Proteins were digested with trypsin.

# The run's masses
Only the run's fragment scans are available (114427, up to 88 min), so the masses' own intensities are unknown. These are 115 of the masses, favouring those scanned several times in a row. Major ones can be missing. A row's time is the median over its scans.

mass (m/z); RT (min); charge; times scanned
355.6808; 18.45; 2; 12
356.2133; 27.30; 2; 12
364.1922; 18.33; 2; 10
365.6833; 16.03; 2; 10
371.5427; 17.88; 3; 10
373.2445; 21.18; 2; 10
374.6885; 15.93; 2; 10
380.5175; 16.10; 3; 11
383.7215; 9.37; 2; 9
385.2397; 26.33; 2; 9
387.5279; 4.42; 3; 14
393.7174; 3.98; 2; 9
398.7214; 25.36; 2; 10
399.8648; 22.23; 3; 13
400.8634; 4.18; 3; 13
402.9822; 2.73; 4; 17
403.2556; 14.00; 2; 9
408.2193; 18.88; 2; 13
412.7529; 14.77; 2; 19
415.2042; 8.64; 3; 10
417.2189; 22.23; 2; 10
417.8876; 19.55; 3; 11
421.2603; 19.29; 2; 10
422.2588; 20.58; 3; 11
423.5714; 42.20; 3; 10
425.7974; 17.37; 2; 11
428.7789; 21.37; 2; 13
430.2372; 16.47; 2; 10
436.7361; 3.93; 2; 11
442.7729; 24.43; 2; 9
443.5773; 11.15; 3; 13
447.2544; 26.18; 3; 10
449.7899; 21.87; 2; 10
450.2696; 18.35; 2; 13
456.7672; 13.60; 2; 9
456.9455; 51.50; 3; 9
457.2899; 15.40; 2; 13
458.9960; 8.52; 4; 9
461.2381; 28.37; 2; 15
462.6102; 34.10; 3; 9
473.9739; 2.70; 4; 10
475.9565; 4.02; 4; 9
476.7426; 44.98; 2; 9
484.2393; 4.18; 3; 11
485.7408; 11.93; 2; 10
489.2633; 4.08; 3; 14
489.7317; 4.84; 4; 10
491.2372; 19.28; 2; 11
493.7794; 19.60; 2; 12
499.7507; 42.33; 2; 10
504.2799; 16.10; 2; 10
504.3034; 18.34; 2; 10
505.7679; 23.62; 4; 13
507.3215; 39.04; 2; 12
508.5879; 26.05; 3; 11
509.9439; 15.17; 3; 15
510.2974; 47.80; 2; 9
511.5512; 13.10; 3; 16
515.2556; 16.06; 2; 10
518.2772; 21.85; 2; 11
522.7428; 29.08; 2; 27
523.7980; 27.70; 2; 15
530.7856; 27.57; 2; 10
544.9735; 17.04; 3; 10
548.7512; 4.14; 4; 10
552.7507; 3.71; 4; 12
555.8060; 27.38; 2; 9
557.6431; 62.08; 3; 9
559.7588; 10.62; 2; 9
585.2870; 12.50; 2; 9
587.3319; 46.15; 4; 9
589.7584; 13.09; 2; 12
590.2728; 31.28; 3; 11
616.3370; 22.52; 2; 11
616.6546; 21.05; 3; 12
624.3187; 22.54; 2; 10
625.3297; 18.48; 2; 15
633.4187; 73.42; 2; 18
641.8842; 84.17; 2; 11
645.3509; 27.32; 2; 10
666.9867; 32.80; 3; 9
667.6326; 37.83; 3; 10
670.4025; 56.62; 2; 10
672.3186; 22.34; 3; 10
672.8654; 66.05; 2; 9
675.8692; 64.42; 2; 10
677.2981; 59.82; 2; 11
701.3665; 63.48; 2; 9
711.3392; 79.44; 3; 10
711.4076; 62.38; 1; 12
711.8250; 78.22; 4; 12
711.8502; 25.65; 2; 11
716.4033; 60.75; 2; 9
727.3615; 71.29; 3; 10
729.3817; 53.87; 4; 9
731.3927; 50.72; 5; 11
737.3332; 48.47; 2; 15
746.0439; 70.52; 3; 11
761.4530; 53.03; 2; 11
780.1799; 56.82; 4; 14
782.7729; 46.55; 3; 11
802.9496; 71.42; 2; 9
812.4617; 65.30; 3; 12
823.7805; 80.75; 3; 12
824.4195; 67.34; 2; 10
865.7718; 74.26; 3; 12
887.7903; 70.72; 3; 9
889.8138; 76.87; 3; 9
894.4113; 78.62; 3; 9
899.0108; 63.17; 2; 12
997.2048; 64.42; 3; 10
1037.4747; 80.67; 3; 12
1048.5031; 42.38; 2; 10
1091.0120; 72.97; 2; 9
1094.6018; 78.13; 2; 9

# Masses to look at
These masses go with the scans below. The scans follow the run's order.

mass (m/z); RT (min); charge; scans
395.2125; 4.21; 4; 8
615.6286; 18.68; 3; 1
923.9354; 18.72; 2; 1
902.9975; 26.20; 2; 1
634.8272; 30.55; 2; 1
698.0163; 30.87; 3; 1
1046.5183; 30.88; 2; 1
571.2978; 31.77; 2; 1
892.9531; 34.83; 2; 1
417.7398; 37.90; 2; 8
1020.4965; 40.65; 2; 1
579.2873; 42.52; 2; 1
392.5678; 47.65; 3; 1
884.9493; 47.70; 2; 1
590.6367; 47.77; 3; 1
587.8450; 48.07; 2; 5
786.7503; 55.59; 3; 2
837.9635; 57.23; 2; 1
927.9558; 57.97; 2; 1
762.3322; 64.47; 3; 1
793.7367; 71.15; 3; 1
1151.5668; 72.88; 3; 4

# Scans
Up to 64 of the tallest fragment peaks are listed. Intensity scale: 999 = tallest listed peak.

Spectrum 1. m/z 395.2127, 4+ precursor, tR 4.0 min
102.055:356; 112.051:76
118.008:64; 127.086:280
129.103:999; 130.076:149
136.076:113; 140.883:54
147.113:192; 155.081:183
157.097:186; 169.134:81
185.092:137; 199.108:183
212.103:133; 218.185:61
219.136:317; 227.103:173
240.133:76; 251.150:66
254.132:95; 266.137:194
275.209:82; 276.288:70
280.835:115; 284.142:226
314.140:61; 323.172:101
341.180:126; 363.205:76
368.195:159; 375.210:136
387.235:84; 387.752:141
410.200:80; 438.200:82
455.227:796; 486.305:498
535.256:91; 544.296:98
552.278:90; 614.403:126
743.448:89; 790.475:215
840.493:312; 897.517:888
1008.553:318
Peak identities:
y1-H2O: 129.103
y8: 897.517
b5: 455.227
y4: 486.305
imm E: 102.055
y9-H2O: 1008.553
y7: 840.493
internal GP-CO: 127.086
y1: 147.113
a2: 157.097
internal PE-CO: 199.108
internal GP: 155.081
internal PE: 227.103
internal PVGN: 368.195
b2: 185.092
y10+++: 375.210
internal NP: 212.103
y5: 614.403
b4: 341.180
y7+++: 280.835
b4-H2O: 323.172
b6-NH3: 535.256
b6: 552.278
y6: 743.448
b5-NH3: 438.200
y2: 275.209
Potential peptides:
#1 SPVGNPEGPEKPNKK (confidence 0.99)

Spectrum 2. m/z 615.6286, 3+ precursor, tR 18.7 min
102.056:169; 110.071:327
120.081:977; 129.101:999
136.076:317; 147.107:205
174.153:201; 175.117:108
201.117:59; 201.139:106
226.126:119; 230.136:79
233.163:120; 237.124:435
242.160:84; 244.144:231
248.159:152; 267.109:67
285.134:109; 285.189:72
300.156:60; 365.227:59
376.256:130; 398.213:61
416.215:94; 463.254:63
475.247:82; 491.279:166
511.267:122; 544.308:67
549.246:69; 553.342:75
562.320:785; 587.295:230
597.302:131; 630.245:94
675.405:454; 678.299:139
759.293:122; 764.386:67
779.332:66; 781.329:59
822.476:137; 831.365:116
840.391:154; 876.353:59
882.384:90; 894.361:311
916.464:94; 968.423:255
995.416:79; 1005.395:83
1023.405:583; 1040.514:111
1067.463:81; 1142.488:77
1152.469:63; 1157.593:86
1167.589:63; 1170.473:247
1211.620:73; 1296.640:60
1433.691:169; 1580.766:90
Peak identities:
y1-H2O: 129.101
imm F: 120.081
y5: 562.320
b8: 1023.405
y6: 675.405
a2: 237.124
imm H: 110.071
imm Y: 136.076
b7: 894.361
b9: 1170.473
y12: 1433.691
imm E: 102.056
y4: 491.279
y2: 248.159
y7: 822.476
y3: 376.256
internal FH: 285.134
internal ADKT: 416.215
y13: 1580.766
b8-H2O: 1005.395
a8: 995.416
b4: 549.246
y5-H2O: 544.308
internal HE: 267.109
b6: 779.332
b9-H2O: 1152.469
y10: 1167.589
y11: 1296.640
internal IAD: 300.156
b7-H2O: 876.353
Potential peptides:
#1 TYFHETDEFIADKTK (confidence 0.99)

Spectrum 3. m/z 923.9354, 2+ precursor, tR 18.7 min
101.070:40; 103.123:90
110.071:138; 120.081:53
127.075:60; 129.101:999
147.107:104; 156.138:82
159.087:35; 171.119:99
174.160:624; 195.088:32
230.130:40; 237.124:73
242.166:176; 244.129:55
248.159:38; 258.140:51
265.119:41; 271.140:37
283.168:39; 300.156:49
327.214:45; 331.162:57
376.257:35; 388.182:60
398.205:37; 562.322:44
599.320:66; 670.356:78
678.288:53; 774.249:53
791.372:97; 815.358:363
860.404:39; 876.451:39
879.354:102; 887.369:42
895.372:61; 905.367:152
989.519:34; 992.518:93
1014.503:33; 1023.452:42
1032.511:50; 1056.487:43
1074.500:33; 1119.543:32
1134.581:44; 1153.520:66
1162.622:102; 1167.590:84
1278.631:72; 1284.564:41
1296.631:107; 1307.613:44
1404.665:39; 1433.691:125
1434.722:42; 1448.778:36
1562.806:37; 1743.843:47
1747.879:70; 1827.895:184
Peak identities:
y1-H2O: 129.101
imm H: 110.071
y12: 1433.691
y11: 1296.631
y10: 1167.590
a2: 237.124
y11-H2O: 1278.631
imm F: 120.081
b5: 678.288
y14: 1743.843
y5: 562.322
b2: 265.119
y2: 248.159
y3: 376.257
Potential peptides:
#1 TYFHETDEFIADKTK selected as M+2 (confidence 0.90)

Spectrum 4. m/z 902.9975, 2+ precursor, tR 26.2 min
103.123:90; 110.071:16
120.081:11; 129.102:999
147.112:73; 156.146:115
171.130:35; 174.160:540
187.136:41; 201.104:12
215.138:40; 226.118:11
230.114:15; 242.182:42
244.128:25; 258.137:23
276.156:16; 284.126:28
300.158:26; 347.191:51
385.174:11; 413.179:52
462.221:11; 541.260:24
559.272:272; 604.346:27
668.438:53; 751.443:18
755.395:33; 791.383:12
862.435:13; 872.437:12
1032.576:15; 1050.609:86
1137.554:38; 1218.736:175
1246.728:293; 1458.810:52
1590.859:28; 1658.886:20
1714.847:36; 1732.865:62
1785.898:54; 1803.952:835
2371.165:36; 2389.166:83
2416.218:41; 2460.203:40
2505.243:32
Peak identities:
y1-H2O: 129.102
b12: 1246.728
y5: 559.272
a12: 1218.736
b10: 1050.609
y1: 147.112
b6: 668.438
b14: 1458.810
y3: 347.191
b2: 215.138
y11: 1137.554
y7: 755.395
internal PDA: 284.126
y15: 1590.859
y5-H2O: 541.260
b16: 1658.886
y2: 276.156
y4: 462.221
Potential peptides:
#1 TLLAIRPGNNPVPDAEK (confidence 0.99)

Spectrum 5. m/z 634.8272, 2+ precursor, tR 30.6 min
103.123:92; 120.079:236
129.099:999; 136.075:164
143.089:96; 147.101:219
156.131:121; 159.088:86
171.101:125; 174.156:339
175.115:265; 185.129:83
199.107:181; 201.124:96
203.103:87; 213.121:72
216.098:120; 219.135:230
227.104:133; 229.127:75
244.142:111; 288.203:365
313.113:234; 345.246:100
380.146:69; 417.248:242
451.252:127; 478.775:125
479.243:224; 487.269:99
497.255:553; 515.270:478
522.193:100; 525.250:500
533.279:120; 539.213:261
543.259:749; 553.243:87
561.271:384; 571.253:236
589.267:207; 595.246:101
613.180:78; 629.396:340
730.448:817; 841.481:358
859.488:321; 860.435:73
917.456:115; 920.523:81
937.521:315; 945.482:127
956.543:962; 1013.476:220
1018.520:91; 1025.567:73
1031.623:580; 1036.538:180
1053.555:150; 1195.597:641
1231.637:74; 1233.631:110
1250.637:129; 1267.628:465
Peak identities:
y8: 956.543
y6: 730.448
y2: 288.203
y7-H2O: 841.481
y5: 629.396
y7: 859.488
b5: 539.213
y3: 417.248
b3: 313.113
y9-NH3: 1036.538
y9: 1053.555
y8++: 478.775
b2: 216.098
Potential peptides:
#1 TNN[Ammonia-loss]PETLVELR (confidence 0.90)

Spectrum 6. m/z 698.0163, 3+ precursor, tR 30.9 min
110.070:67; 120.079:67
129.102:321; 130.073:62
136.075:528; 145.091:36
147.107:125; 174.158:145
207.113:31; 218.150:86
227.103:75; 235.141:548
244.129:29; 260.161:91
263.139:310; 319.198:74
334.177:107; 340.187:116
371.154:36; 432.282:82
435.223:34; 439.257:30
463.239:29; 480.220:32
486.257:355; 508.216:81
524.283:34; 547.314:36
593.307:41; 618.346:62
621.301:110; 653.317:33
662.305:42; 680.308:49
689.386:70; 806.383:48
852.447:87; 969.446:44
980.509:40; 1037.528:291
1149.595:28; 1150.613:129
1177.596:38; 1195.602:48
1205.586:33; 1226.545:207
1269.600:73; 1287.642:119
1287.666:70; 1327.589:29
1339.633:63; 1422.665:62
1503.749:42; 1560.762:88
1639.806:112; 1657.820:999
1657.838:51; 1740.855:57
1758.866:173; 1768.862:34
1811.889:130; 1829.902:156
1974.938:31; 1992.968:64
Peak identities:
y16: 1657.820
a2: 235.141
imm Y: 136.075
y1-H2O: 129.102
b2: 263.139
y10: 1037.528
y17: 1758.866
y18: 1829.902
y18-H2O: 1811.889
y11: 1150.613
y16-H2O: 1639.806
internal PGSEHL: 621.301
b3: 334.177
y15: 1560.762
y8: 852.447
y2: 218.150
y4: 432.282
internal PGSEH: 508.216
y3: 319.198
y7: 689.386
y12: 1287.666
imm H: 110.070
y19: 1992.968
y6: 618.346
y17-H2O: 1740.855
y14: 1503.749
y9: 980.509
y5: 547.314
internal PGSE: 371.154
b4: 435.223
Potential peptides:
#1 VYATPGSEHLGQYAADLTAK (confidence 0.99)

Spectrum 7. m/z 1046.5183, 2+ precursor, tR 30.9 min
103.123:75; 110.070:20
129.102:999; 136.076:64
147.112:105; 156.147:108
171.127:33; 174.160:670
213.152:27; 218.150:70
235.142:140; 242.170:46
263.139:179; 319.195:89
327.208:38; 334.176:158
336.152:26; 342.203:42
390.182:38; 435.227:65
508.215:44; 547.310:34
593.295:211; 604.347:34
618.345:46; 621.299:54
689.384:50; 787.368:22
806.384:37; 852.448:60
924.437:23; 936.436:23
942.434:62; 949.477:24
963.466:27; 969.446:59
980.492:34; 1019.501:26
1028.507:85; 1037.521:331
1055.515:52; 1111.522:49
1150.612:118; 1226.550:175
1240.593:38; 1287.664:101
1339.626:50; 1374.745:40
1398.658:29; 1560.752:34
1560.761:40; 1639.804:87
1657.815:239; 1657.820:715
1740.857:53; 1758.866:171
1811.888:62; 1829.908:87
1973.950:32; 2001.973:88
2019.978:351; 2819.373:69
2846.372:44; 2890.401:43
Same neutral mass as scan 6, at another charge and at about the same time. Recurring here: that scan's y8, y10, y11, y12, y15, y16, y17 and y18.
Peak identities:
y1-H2O: 129.102
y16: 1657.820
y10: 1037.521
b2: 263.139
y17: 1758.866
b3: 334.176
a2: 235.142
y11: 1150.612
y1: 147.112
y12: 1287.664
y3: 319.195
y18: 1829.908
y16-H2O: 1639.804
y2: 218.150
b4: 435.227
imm Y: 136.076
b9: 942.434
y18-H2O: 1811.888
y8: 852.448
internal PGSEHL: 621.299
y17-H2O: 1740.857
b10: 1055.515
y7: 689.384
y6: 618.345
internal PGSEH: 508.215
y15: 1560.761
b12: 1240.593
y5: 547.310
y9-NH3: 963.466
b8-H2O: 787.368
imm H: 110.070
Potential peptides:
#1 VYATPGSEHLGQYAADLTAK (confidence 0.99)

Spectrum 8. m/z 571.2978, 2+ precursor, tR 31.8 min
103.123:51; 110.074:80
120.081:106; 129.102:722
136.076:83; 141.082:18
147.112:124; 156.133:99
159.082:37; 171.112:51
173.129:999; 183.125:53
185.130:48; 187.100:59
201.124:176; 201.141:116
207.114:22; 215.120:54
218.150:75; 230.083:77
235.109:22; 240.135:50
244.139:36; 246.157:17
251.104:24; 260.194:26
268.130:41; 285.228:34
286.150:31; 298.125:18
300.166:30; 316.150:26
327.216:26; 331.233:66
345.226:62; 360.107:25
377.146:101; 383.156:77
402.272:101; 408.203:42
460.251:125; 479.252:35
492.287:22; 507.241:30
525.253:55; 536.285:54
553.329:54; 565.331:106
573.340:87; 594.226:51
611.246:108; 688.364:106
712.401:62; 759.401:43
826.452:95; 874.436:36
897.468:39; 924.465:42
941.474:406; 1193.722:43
Peak identities:
a2: 173.129
y1-H2O: 129.102
y8: 941.474
b2: 201.124
y1: 147.112
imm F: 120.081
y5: 565.331
internal DNF: 377.146
y4: 402.272
y7: 826.452
imm Y: 136.076
y2: 218.150
y3: 331.233
y6: 712.401
internal AL: 185.130
b3: 316.150
internal YA-CO: 207.114
internal YA: 235.109
Potential peptides:
#1 TVDNFYALAK (confidence 0.99)

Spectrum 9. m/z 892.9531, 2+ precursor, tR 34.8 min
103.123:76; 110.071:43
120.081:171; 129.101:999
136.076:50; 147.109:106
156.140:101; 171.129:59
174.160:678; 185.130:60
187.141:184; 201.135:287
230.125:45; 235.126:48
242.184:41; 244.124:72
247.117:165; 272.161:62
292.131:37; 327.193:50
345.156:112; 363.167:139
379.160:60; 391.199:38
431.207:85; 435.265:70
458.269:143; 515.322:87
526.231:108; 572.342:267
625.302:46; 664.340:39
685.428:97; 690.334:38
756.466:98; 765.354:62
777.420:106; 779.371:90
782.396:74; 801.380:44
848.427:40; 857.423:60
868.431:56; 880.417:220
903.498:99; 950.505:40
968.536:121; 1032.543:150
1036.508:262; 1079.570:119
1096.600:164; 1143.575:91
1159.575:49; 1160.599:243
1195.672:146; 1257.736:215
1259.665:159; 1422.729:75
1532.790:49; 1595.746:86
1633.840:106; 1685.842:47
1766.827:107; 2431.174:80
Peak identities:
y1-H2O: 129.101
y6: 572.342
y11: 1160.599
imm F: 120.081
y11-CH4SO: 1096.600
y12: 1259.665
y10: 1032.543
y12-CH4SO: 1195.672
b3: 363.167
b3-H2O: 345.156
b4: 526.231
y9: 903.498
y8: 756.466
y7: 685.428
y11-NH3: 1143.575
y5: 515.322
y13: 1422.729
internal SQY: 379.160
imm Y: 136.076
y14-H2O: 1532.790
b5: 625.302
internal QYV: 391.199
Potential peptides:
#1 FSQYVQEM[Oxidation]ALGGPLTK (confidence 0.90)

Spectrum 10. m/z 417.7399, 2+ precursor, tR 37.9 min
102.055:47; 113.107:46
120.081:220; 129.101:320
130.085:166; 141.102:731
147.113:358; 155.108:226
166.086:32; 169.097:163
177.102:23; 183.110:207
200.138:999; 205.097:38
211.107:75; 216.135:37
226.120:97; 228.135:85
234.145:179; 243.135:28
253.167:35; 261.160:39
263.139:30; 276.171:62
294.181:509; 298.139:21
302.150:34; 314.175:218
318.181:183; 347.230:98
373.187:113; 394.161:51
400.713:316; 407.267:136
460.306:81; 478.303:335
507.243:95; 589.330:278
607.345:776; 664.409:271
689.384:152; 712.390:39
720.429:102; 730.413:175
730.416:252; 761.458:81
Peak identities:
a2: 200.138
y5: 607.345
y2: 294.181
y1: 147.113
y4: 478.303
y1-H2O: 129.101
y5-H2O: 589.330
imm F: 120.081
y1-NH3: 130.085
y3: 407.267
y6: 720.429
b2: 228.135
b2-NH3: 211.107
y2-H2O: 276.171
imm E: 102.055
internal LF: 261.160
internal IE: 243.135
Potential peptides:
#1 NIEALFK (confidence 0.99)

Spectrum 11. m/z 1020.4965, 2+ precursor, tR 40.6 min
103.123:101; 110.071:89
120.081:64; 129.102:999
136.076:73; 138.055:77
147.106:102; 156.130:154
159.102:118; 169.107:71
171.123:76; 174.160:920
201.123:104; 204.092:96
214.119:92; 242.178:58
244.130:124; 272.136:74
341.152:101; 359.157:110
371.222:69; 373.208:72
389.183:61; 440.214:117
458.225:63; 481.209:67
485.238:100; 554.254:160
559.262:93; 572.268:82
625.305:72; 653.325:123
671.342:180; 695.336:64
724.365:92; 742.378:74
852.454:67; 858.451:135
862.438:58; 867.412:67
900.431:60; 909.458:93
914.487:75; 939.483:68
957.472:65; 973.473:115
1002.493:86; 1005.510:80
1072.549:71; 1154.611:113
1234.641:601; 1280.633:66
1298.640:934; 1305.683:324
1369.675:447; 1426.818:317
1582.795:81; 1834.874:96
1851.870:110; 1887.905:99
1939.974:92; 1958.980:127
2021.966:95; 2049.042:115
Peak identities:
y1-H2O: 129.102
y11: 1298.640
y11-CH4SO: 1234.641
y12: 1369.675
y12-CH4SO: 1305.683
b7: 671.342
b6-H2O: 554.254
y7: 858.451
b7-H2O: 653.325
b5-H2O: 440.214
y8: 973.473
b4: 359.157
y4: 559.262
b8-H2O: 724.365
imm H: 110.071
b6: 572.268
y14: 1582.795
b8: 742.378
y9: 1072.549
y11-H2O: 1280.633
b5: 458.225
Potential peptides:
#1 SVDGVNVAPEVDSVLQHM[Oxidation]K (confidence 0.90)

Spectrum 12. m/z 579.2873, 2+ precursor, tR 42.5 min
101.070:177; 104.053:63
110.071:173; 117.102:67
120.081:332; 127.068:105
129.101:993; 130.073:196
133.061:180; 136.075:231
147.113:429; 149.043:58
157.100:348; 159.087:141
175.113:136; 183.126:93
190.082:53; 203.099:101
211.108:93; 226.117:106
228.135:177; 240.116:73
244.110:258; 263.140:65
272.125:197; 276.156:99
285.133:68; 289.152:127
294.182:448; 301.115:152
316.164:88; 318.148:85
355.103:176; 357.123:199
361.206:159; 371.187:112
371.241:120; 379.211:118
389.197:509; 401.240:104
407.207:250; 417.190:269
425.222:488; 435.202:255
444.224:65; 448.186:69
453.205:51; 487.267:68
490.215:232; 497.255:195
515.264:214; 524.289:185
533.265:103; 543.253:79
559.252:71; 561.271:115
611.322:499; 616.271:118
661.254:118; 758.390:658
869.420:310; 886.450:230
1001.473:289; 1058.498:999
Peak identities:
y9: 1058.498
a2: 129.101
y6: 758.390
y5: 611.322
y3: 425.222
y2: 294.182
y1: 147.113
imm F: 120.081
y7-NH3: 869.420
y8: 1001.473
y7: 886.450
b3: 272.125
y4: 524.289
imm Q: 101.070
internal GDQ: 301.115
b6-H2O: 616.271
y6-NH3++: 371.187
internal SVM: 318.148
internal GDQF: 448.186
imm M: 104.053
Potential peptides:
#1 VGDQFSVMFK (confidence 0.99)

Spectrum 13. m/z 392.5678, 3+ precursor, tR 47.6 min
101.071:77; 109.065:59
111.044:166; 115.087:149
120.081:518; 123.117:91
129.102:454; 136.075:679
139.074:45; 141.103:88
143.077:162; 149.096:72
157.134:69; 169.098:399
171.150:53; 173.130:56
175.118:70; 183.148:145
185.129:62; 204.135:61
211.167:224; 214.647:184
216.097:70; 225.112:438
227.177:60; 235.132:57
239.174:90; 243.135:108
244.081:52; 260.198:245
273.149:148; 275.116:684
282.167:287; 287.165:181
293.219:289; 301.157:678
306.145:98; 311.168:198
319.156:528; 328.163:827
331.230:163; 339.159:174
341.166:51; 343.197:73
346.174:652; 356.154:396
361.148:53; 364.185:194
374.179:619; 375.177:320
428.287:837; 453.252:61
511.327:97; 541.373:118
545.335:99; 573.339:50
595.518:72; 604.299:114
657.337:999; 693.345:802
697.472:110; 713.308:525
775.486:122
Peak identities:
y4: 428.287
imm Y: 136.075
y1-H2O: 129.102
y2: 260.198
y4++: 214.647
y3: 331.230
a2: 115.087
y5: 541.373
imm Q: 101.071
b4: 343.197
b5-H2O: 453.252
Potential peptides:
#1 AALSQYLPALK selected as M+1 (confidence 0.75)

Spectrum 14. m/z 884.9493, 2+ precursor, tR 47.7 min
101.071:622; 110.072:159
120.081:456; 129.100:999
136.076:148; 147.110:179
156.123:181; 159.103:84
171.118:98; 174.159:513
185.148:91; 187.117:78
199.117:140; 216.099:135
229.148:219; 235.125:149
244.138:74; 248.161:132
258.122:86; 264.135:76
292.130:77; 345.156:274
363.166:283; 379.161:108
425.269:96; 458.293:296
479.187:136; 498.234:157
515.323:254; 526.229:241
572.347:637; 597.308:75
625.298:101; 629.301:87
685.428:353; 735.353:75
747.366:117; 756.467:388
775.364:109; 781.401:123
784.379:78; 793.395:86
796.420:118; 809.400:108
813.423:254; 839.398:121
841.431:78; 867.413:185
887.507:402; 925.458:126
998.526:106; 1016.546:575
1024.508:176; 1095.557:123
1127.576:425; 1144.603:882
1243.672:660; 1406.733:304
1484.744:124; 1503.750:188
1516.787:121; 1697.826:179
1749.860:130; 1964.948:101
Against scan 9, the neutral mass is about 16.01 Da lighter. Shared peaks include that scan's b3, b4, b5, y5, y6, y7 and y8. Moved by the same mass: scan 9's y9 to 887.507, y10 to 1016.546, y11 to 1144.603, y12 to 1243.672, y13 to 1406.733.
Peak identities:
y11: 1144.603
y12: 1243.672
y6: 572.347
imm Q: 101.071
y10: 1016.546
imm F: 120.081
y11-NH3: 1127.576
y9: 887.507
y8: 756.467
y7: 685.428
y13: 1406.733
y4: 458.293
b3: 363.166
b3-H2O: 345.156
y5: 515.323
b4: 526.229
b14-H2O: 1503.750
y1: 147.110
a4: 498.234
imm Y: 136.076
internal SQ: 216.099
y2: 248.161
y14-H2O: 1516.787
internal SQY: 379.161
y10-H2O: 998.526
b5: 625.298
internal QY: 292.130
internal QY-CO: 264.135
b6-H2O: 735.353
Potential peptides:
#1 FSQYVQEMALGGPLTK (confidence 0.99)

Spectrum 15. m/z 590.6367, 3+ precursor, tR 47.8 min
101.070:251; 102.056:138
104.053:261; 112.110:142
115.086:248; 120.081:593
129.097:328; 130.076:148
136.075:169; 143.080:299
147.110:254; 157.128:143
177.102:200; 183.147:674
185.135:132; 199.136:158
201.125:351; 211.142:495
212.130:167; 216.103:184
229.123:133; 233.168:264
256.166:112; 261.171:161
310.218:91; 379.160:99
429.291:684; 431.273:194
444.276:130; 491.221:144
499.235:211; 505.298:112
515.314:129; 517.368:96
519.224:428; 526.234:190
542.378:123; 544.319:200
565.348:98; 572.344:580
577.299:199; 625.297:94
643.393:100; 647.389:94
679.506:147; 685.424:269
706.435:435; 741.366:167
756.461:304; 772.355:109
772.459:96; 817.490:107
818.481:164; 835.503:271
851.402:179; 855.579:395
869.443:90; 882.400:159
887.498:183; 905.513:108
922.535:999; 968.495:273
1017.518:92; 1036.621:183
Peak identities:
imm F: 120.081
y6: 572.344
y8: 756.461
y7: 685.424
imm M: 104.053
imm Q: 101.070
b4: 526.234
y9: 887.498
imm Y: 136.075
b7: 882.400
imm E: 102.056
y5: 515.314
b5: 625.297
Potential peptides:
#1 FSQYVQEMALGGPLTK selected as M+1 (confidence 0.90)

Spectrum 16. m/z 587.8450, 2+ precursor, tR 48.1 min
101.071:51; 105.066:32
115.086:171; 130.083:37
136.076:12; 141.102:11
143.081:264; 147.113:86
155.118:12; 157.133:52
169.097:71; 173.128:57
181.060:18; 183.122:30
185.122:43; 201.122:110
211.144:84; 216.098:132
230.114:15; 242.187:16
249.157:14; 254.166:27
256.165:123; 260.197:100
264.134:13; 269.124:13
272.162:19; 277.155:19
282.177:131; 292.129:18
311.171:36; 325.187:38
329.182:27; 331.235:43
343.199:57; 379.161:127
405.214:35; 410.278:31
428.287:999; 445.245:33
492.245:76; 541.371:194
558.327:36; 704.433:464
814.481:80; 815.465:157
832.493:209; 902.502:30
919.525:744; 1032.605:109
Peak identities:
y4: 428.287
y8: 919.525
y6: 704.433
b2: 143.081
y7: 832.493
y5: 541.371
a2: 115.086
y7-NH3: 815.465
internal SQ: 216.098
internal SQY: 379.161
b3: 256.165
internal LS: 201.122
y9: 1032.605
y2: 260.197
y1: 147.113
internal LP: 211.144
internal LSQY: 492.245
internal PA: 169.097
b4: 343.199
internal LS-CO: 173.128
imm Q: 101.071
y3: 331.235
b4-H2O: 325.187
internal LSQ-H2O: 311.171
internal QYL: 405.214
internal YLPA: 445.245
y4-H2O: 410.278
y8-NH3: 902.502
internal LSQ: 329.182
internal YL: 277.155
internal ALS: 272.162
internal QY: 292.129
y2-H2O: 242.187
internal YL-CO: 249.157
internal QY-CO: 264.134
imm Y: 136.076
internal PA-CO: 141.102
Potential peptides:
#1 AALSQYLPALK (confidence 0.99)

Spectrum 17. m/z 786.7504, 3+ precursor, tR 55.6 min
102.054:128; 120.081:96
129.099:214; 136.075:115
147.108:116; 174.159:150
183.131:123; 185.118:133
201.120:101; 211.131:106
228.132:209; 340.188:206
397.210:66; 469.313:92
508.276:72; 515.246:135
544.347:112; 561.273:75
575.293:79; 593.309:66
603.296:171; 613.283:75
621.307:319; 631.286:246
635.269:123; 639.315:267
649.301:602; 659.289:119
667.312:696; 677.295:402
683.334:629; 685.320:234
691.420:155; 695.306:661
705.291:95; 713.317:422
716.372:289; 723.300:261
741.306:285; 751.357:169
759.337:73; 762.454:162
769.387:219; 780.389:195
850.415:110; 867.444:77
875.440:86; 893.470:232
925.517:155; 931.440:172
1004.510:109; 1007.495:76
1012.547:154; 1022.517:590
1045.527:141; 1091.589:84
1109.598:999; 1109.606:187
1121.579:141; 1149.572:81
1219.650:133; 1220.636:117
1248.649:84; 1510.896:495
Peak identities:
y10: 1109.598
b7: 683.334
b10: 1022.517
b9: 893.470
internal PLE: 340.188
b8: 780.389
y7: 762.454
y6: 691.420
y8: 925.517
y9: 1012.547
b11: 1121.579
b5: 515.246
y11-H2O: 1219.650
imm E: 102.054
y11-NH3: 1220.636
imm Y: 136.075
y5: 544.347
b10-H2O: 1004.510
imm F: 120.081
y4-H2O: 469.313
y10-H2O: 1091.589
internal PAPLE: 508.276
Potential peptides:
#1 TPSQTPAPLEVQPSYAFGQVLK (confidence 0.99)

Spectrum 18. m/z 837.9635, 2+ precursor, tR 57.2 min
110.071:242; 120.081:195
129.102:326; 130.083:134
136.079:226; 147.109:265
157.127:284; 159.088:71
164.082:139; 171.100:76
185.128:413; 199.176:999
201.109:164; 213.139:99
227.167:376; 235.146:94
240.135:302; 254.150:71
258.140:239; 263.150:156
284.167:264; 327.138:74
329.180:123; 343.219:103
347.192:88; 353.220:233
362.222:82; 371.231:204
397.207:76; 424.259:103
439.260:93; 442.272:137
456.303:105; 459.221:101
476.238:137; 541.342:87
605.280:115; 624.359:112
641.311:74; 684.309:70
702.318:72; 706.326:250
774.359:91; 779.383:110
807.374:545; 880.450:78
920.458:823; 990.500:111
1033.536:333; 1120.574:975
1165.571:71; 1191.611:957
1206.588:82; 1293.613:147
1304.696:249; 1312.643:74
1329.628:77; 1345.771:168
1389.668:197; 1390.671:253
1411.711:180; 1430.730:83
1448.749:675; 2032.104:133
Peak identities:
y10: 1120.574
y11: 1191.611
y8: 920.458
y14: 1448.749
y7: 807.374
internal LA: 185.128
y9: 1033.536
y1-H2O: 129.102
y6: 706.326
y12: 1304.696
b4-H2O: 353.220
b4: 371.231
y4: 476.238
y3-H2O: 329.180
y5: 605.280
y3: 347.192
y14-H2O: 1430.730
Potential peptides:
#1 LIGSLASILTTEEAEK (confidence 0.99)

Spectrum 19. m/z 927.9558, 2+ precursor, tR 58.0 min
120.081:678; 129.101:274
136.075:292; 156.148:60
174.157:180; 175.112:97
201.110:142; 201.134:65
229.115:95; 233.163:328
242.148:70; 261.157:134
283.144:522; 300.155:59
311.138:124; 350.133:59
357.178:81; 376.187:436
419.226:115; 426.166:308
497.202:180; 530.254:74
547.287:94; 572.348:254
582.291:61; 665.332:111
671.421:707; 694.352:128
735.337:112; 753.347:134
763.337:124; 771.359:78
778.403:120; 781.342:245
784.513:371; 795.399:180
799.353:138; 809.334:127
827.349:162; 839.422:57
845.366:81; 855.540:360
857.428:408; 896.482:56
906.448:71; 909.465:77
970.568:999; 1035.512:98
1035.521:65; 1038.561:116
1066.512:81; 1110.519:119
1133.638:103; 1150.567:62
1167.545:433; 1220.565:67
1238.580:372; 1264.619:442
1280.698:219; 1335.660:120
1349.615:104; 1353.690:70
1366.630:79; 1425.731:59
Peak identities:
imm F: 120.081
b3: 376.187
y10: 1167.545
y11: 1238.580
a2: 233.163
y1-H2O: 129.101
y7: 795.399
b2: 261.157
y6: 694.352
y9: 1110.519
y4: 419.226
y12-NH3: 1349.615
y5: 547.287
internal DLQ: 357.178
y12: 1366.630
y5-NH3: 530.254
y11-H2O: 1220.565
Potential peptides:
#1 FIDLQAGWETFQNTGK (confidence 0.99)

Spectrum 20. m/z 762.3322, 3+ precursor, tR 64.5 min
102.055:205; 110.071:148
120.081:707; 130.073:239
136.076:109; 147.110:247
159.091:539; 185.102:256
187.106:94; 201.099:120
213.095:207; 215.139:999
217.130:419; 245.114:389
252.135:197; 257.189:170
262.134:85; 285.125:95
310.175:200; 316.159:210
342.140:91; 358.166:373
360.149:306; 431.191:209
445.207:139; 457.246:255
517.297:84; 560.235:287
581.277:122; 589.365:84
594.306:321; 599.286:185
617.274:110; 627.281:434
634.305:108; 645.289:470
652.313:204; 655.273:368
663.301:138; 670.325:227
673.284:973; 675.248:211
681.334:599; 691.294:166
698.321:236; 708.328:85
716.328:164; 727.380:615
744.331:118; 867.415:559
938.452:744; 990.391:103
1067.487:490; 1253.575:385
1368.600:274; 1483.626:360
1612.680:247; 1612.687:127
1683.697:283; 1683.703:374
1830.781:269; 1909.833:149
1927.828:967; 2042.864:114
Peak identities:
a2: 215.139
y15: 1927.828
y7: 938.452
imm F: 120.081
y5: 681.334
y6: 867.415
imm W: 159.091
y8: 1067.487
y9++: 627.281
y9: 1253.575
y13: 1683.703
b3: 358.166
y11: 1483.626
y4: 594.306
internal PFAED: 560.235
y10: 1368.600
y14: 1830.781
y3: 457.246
y1: 147.110
y12: 1612.680
internal DPFA: 431.191
imm E: 102.055
y2: 310.175
y15-H2O: 1909.833
imm H: 110.071
internal PFAE: 445.207
y16: 2042.864
imm Y: 136.076
Potential peptides:
#1 IEDPFAEDDWEAWSHFYK (confidence 0.99)

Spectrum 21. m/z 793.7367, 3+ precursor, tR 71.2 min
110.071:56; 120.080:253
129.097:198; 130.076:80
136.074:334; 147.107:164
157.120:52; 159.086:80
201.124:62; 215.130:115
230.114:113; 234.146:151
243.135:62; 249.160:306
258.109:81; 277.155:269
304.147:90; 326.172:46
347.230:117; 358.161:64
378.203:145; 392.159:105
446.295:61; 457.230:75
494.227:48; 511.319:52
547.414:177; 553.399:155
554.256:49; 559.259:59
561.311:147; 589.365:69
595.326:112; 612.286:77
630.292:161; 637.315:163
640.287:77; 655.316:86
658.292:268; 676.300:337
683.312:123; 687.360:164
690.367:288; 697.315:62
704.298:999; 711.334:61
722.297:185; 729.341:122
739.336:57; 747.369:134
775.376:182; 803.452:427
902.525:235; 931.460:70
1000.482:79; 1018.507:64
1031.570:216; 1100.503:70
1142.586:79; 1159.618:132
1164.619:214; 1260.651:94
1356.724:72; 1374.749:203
Peak identities:
y7: 803.452
imm Y: 136.074
a2: 249.160
y6: 690.367
b2: 277.155
y8: 902.525
y9: 1031.570
y2: 234.146
b3: 378.203
y10: 1159.618
y3: 347.230
y11: 1260.651
y10-NH3: 1142.586
b10-H2O: 1000.482
internal VLED: 457.230
b9: 931.460
internal LED: 358.161
y4: 446.295
internal PDLGGN: 554.256
internal PDL: 326.172
Potential peptides:
#1 YLTPDLGGNSTTQEVLEDVLSK (confidence 0.99)

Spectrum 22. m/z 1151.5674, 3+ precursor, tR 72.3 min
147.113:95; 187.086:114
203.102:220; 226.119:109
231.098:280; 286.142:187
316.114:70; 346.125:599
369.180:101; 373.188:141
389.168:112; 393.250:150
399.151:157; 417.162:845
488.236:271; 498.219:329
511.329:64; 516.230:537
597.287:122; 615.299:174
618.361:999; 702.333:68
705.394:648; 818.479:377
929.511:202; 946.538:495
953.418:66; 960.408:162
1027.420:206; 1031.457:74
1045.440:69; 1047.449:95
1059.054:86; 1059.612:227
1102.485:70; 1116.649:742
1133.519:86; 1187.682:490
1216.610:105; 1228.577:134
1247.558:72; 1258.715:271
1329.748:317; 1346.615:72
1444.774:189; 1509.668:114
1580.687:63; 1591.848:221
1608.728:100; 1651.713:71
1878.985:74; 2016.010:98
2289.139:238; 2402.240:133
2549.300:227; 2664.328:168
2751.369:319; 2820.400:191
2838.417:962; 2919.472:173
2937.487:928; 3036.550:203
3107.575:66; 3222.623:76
Peak identities:
y5: 618.361
y27: 2838.417
y28: 2937.487
b4: 417.162
y10: 1116.649
y6: 705.394
b3: 346.125
b5: 516.230
y8: 946.538
y11: 1187.682
y7: 818.479
b5-H2O: 498.219
y26: 2751.369
y13: 1329.748
b2: 231.098
a5: 488.236
y12: 1258.715
y22: 2289.139
y24: 2549.300
y9: 1059.612
y15: 1591.848
a2: 203.102
y29: 3036.550
y8-NH3: 929.511
y27-H2O: 2820.400
y14: 1444.774
internal DAV: 286.142
b6: 615.299
y28-H2O: 2919.472
y25: 2664.328
b4-H2O: 399.151
y3: 393.250
internal PQF: 373.188
y23: 2402.240
b6-H2O: 597.287
a4: 389.168
internal PQ: 226.119
y1: 147.113
y20++: 1059.054
b22++: 1133.519
y31: 3222.623
y18: 1878.985
internal EDA: 316.114
b7: 702.333
y30: 3107.575
Potential peptides:
#1 TEDAVVSSDFLGDTHSSIFDAAAGIQLSPQFVK (confidence 0.99)

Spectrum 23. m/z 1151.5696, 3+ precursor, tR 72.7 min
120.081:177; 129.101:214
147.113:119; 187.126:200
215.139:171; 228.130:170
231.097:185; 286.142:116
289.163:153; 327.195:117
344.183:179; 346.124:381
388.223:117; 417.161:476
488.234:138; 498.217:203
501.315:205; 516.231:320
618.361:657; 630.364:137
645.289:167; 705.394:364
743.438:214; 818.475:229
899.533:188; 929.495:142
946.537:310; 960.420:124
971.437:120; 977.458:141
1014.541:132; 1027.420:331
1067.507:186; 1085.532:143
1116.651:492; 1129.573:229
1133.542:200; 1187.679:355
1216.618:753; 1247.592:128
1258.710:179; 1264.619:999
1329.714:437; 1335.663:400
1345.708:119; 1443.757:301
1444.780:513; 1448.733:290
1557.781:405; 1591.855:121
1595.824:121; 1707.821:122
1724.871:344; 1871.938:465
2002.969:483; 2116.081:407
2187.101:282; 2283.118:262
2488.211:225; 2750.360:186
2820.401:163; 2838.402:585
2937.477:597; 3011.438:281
The same precursor as scan 22 and at about the same time. Shared peaks include scan 22's y8, y10, y11, y12, y14, y15, y27 and y28.
Peak identities:
y5: 618.361
y28: 2937.477
y27: 2838.402
y14: 1444.780
y10: 1116.651
b4: 417.161
b3: 346.124
y6: 705.394
y11: 1187.679
b5: 516.231
y8: 946.537
y7: 818.475
y1-H2O: 129.101
b5-H2O: 498.217
b2: 231.097
y12: 1258.710
imm F: 120.081
y27-H2O: 2820.401
a5: 488.234
y15: 1591.855
y1: 147.113
internal DAV: 286.142
Potential peptides:
#1 TEDAVVSSDFLGDTHSSIFDAAAGIQLSPQFVK (confidence 0.90)

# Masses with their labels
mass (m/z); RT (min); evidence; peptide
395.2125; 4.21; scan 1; SPVGNPEGPEKPNKK
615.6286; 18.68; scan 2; TYFHETDEFIADKTK
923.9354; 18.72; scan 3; TYFHETDEFIADKTK selected as M+2
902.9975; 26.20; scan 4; TLLAIRPGNNPVPDAEK
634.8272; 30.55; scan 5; TNN[Ammonia-loss]PETLVELR
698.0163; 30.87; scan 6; VYATPGSEHLGQYAADLTAK
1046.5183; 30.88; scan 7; VYATPGSEHLGQYAADLTAK
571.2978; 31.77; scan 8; TVDNFYALAK
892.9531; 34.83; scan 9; FSQYVQEM[Oxidation]ALGGPLTK
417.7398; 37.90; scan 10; NIEALFK
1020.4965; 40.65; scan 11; SVDGVNVAPEVDSVLQHM[Oxidation]K
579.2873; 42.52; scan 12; VGDQFSVMFK
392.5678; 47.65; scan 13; AALSQYLPALK selected as M+1 (uncertain)
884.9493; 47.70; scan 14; FSQYVQEMALGGPLTK
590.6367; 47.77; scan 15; FSQYVQEMALGGPLTK selected as M+1
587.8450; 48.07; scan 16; AALSQYLPALK
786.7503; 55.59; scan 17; TPSQTPAPLEVQPSYAFGQVLK
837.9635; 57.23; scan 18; LIGSLASILTTEEAEK
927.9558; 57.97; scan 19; FIDLQAGWETFQNTGK
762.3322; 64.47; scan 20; IEDPFAEDDWEAWSHFYK
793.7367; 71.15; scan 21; YLTPDLGGNSTTQEVLEDVLSK
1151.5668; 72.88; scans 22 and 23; TEDAVVSSDFLGDTHSSIFDAAAGIQLSPQFVK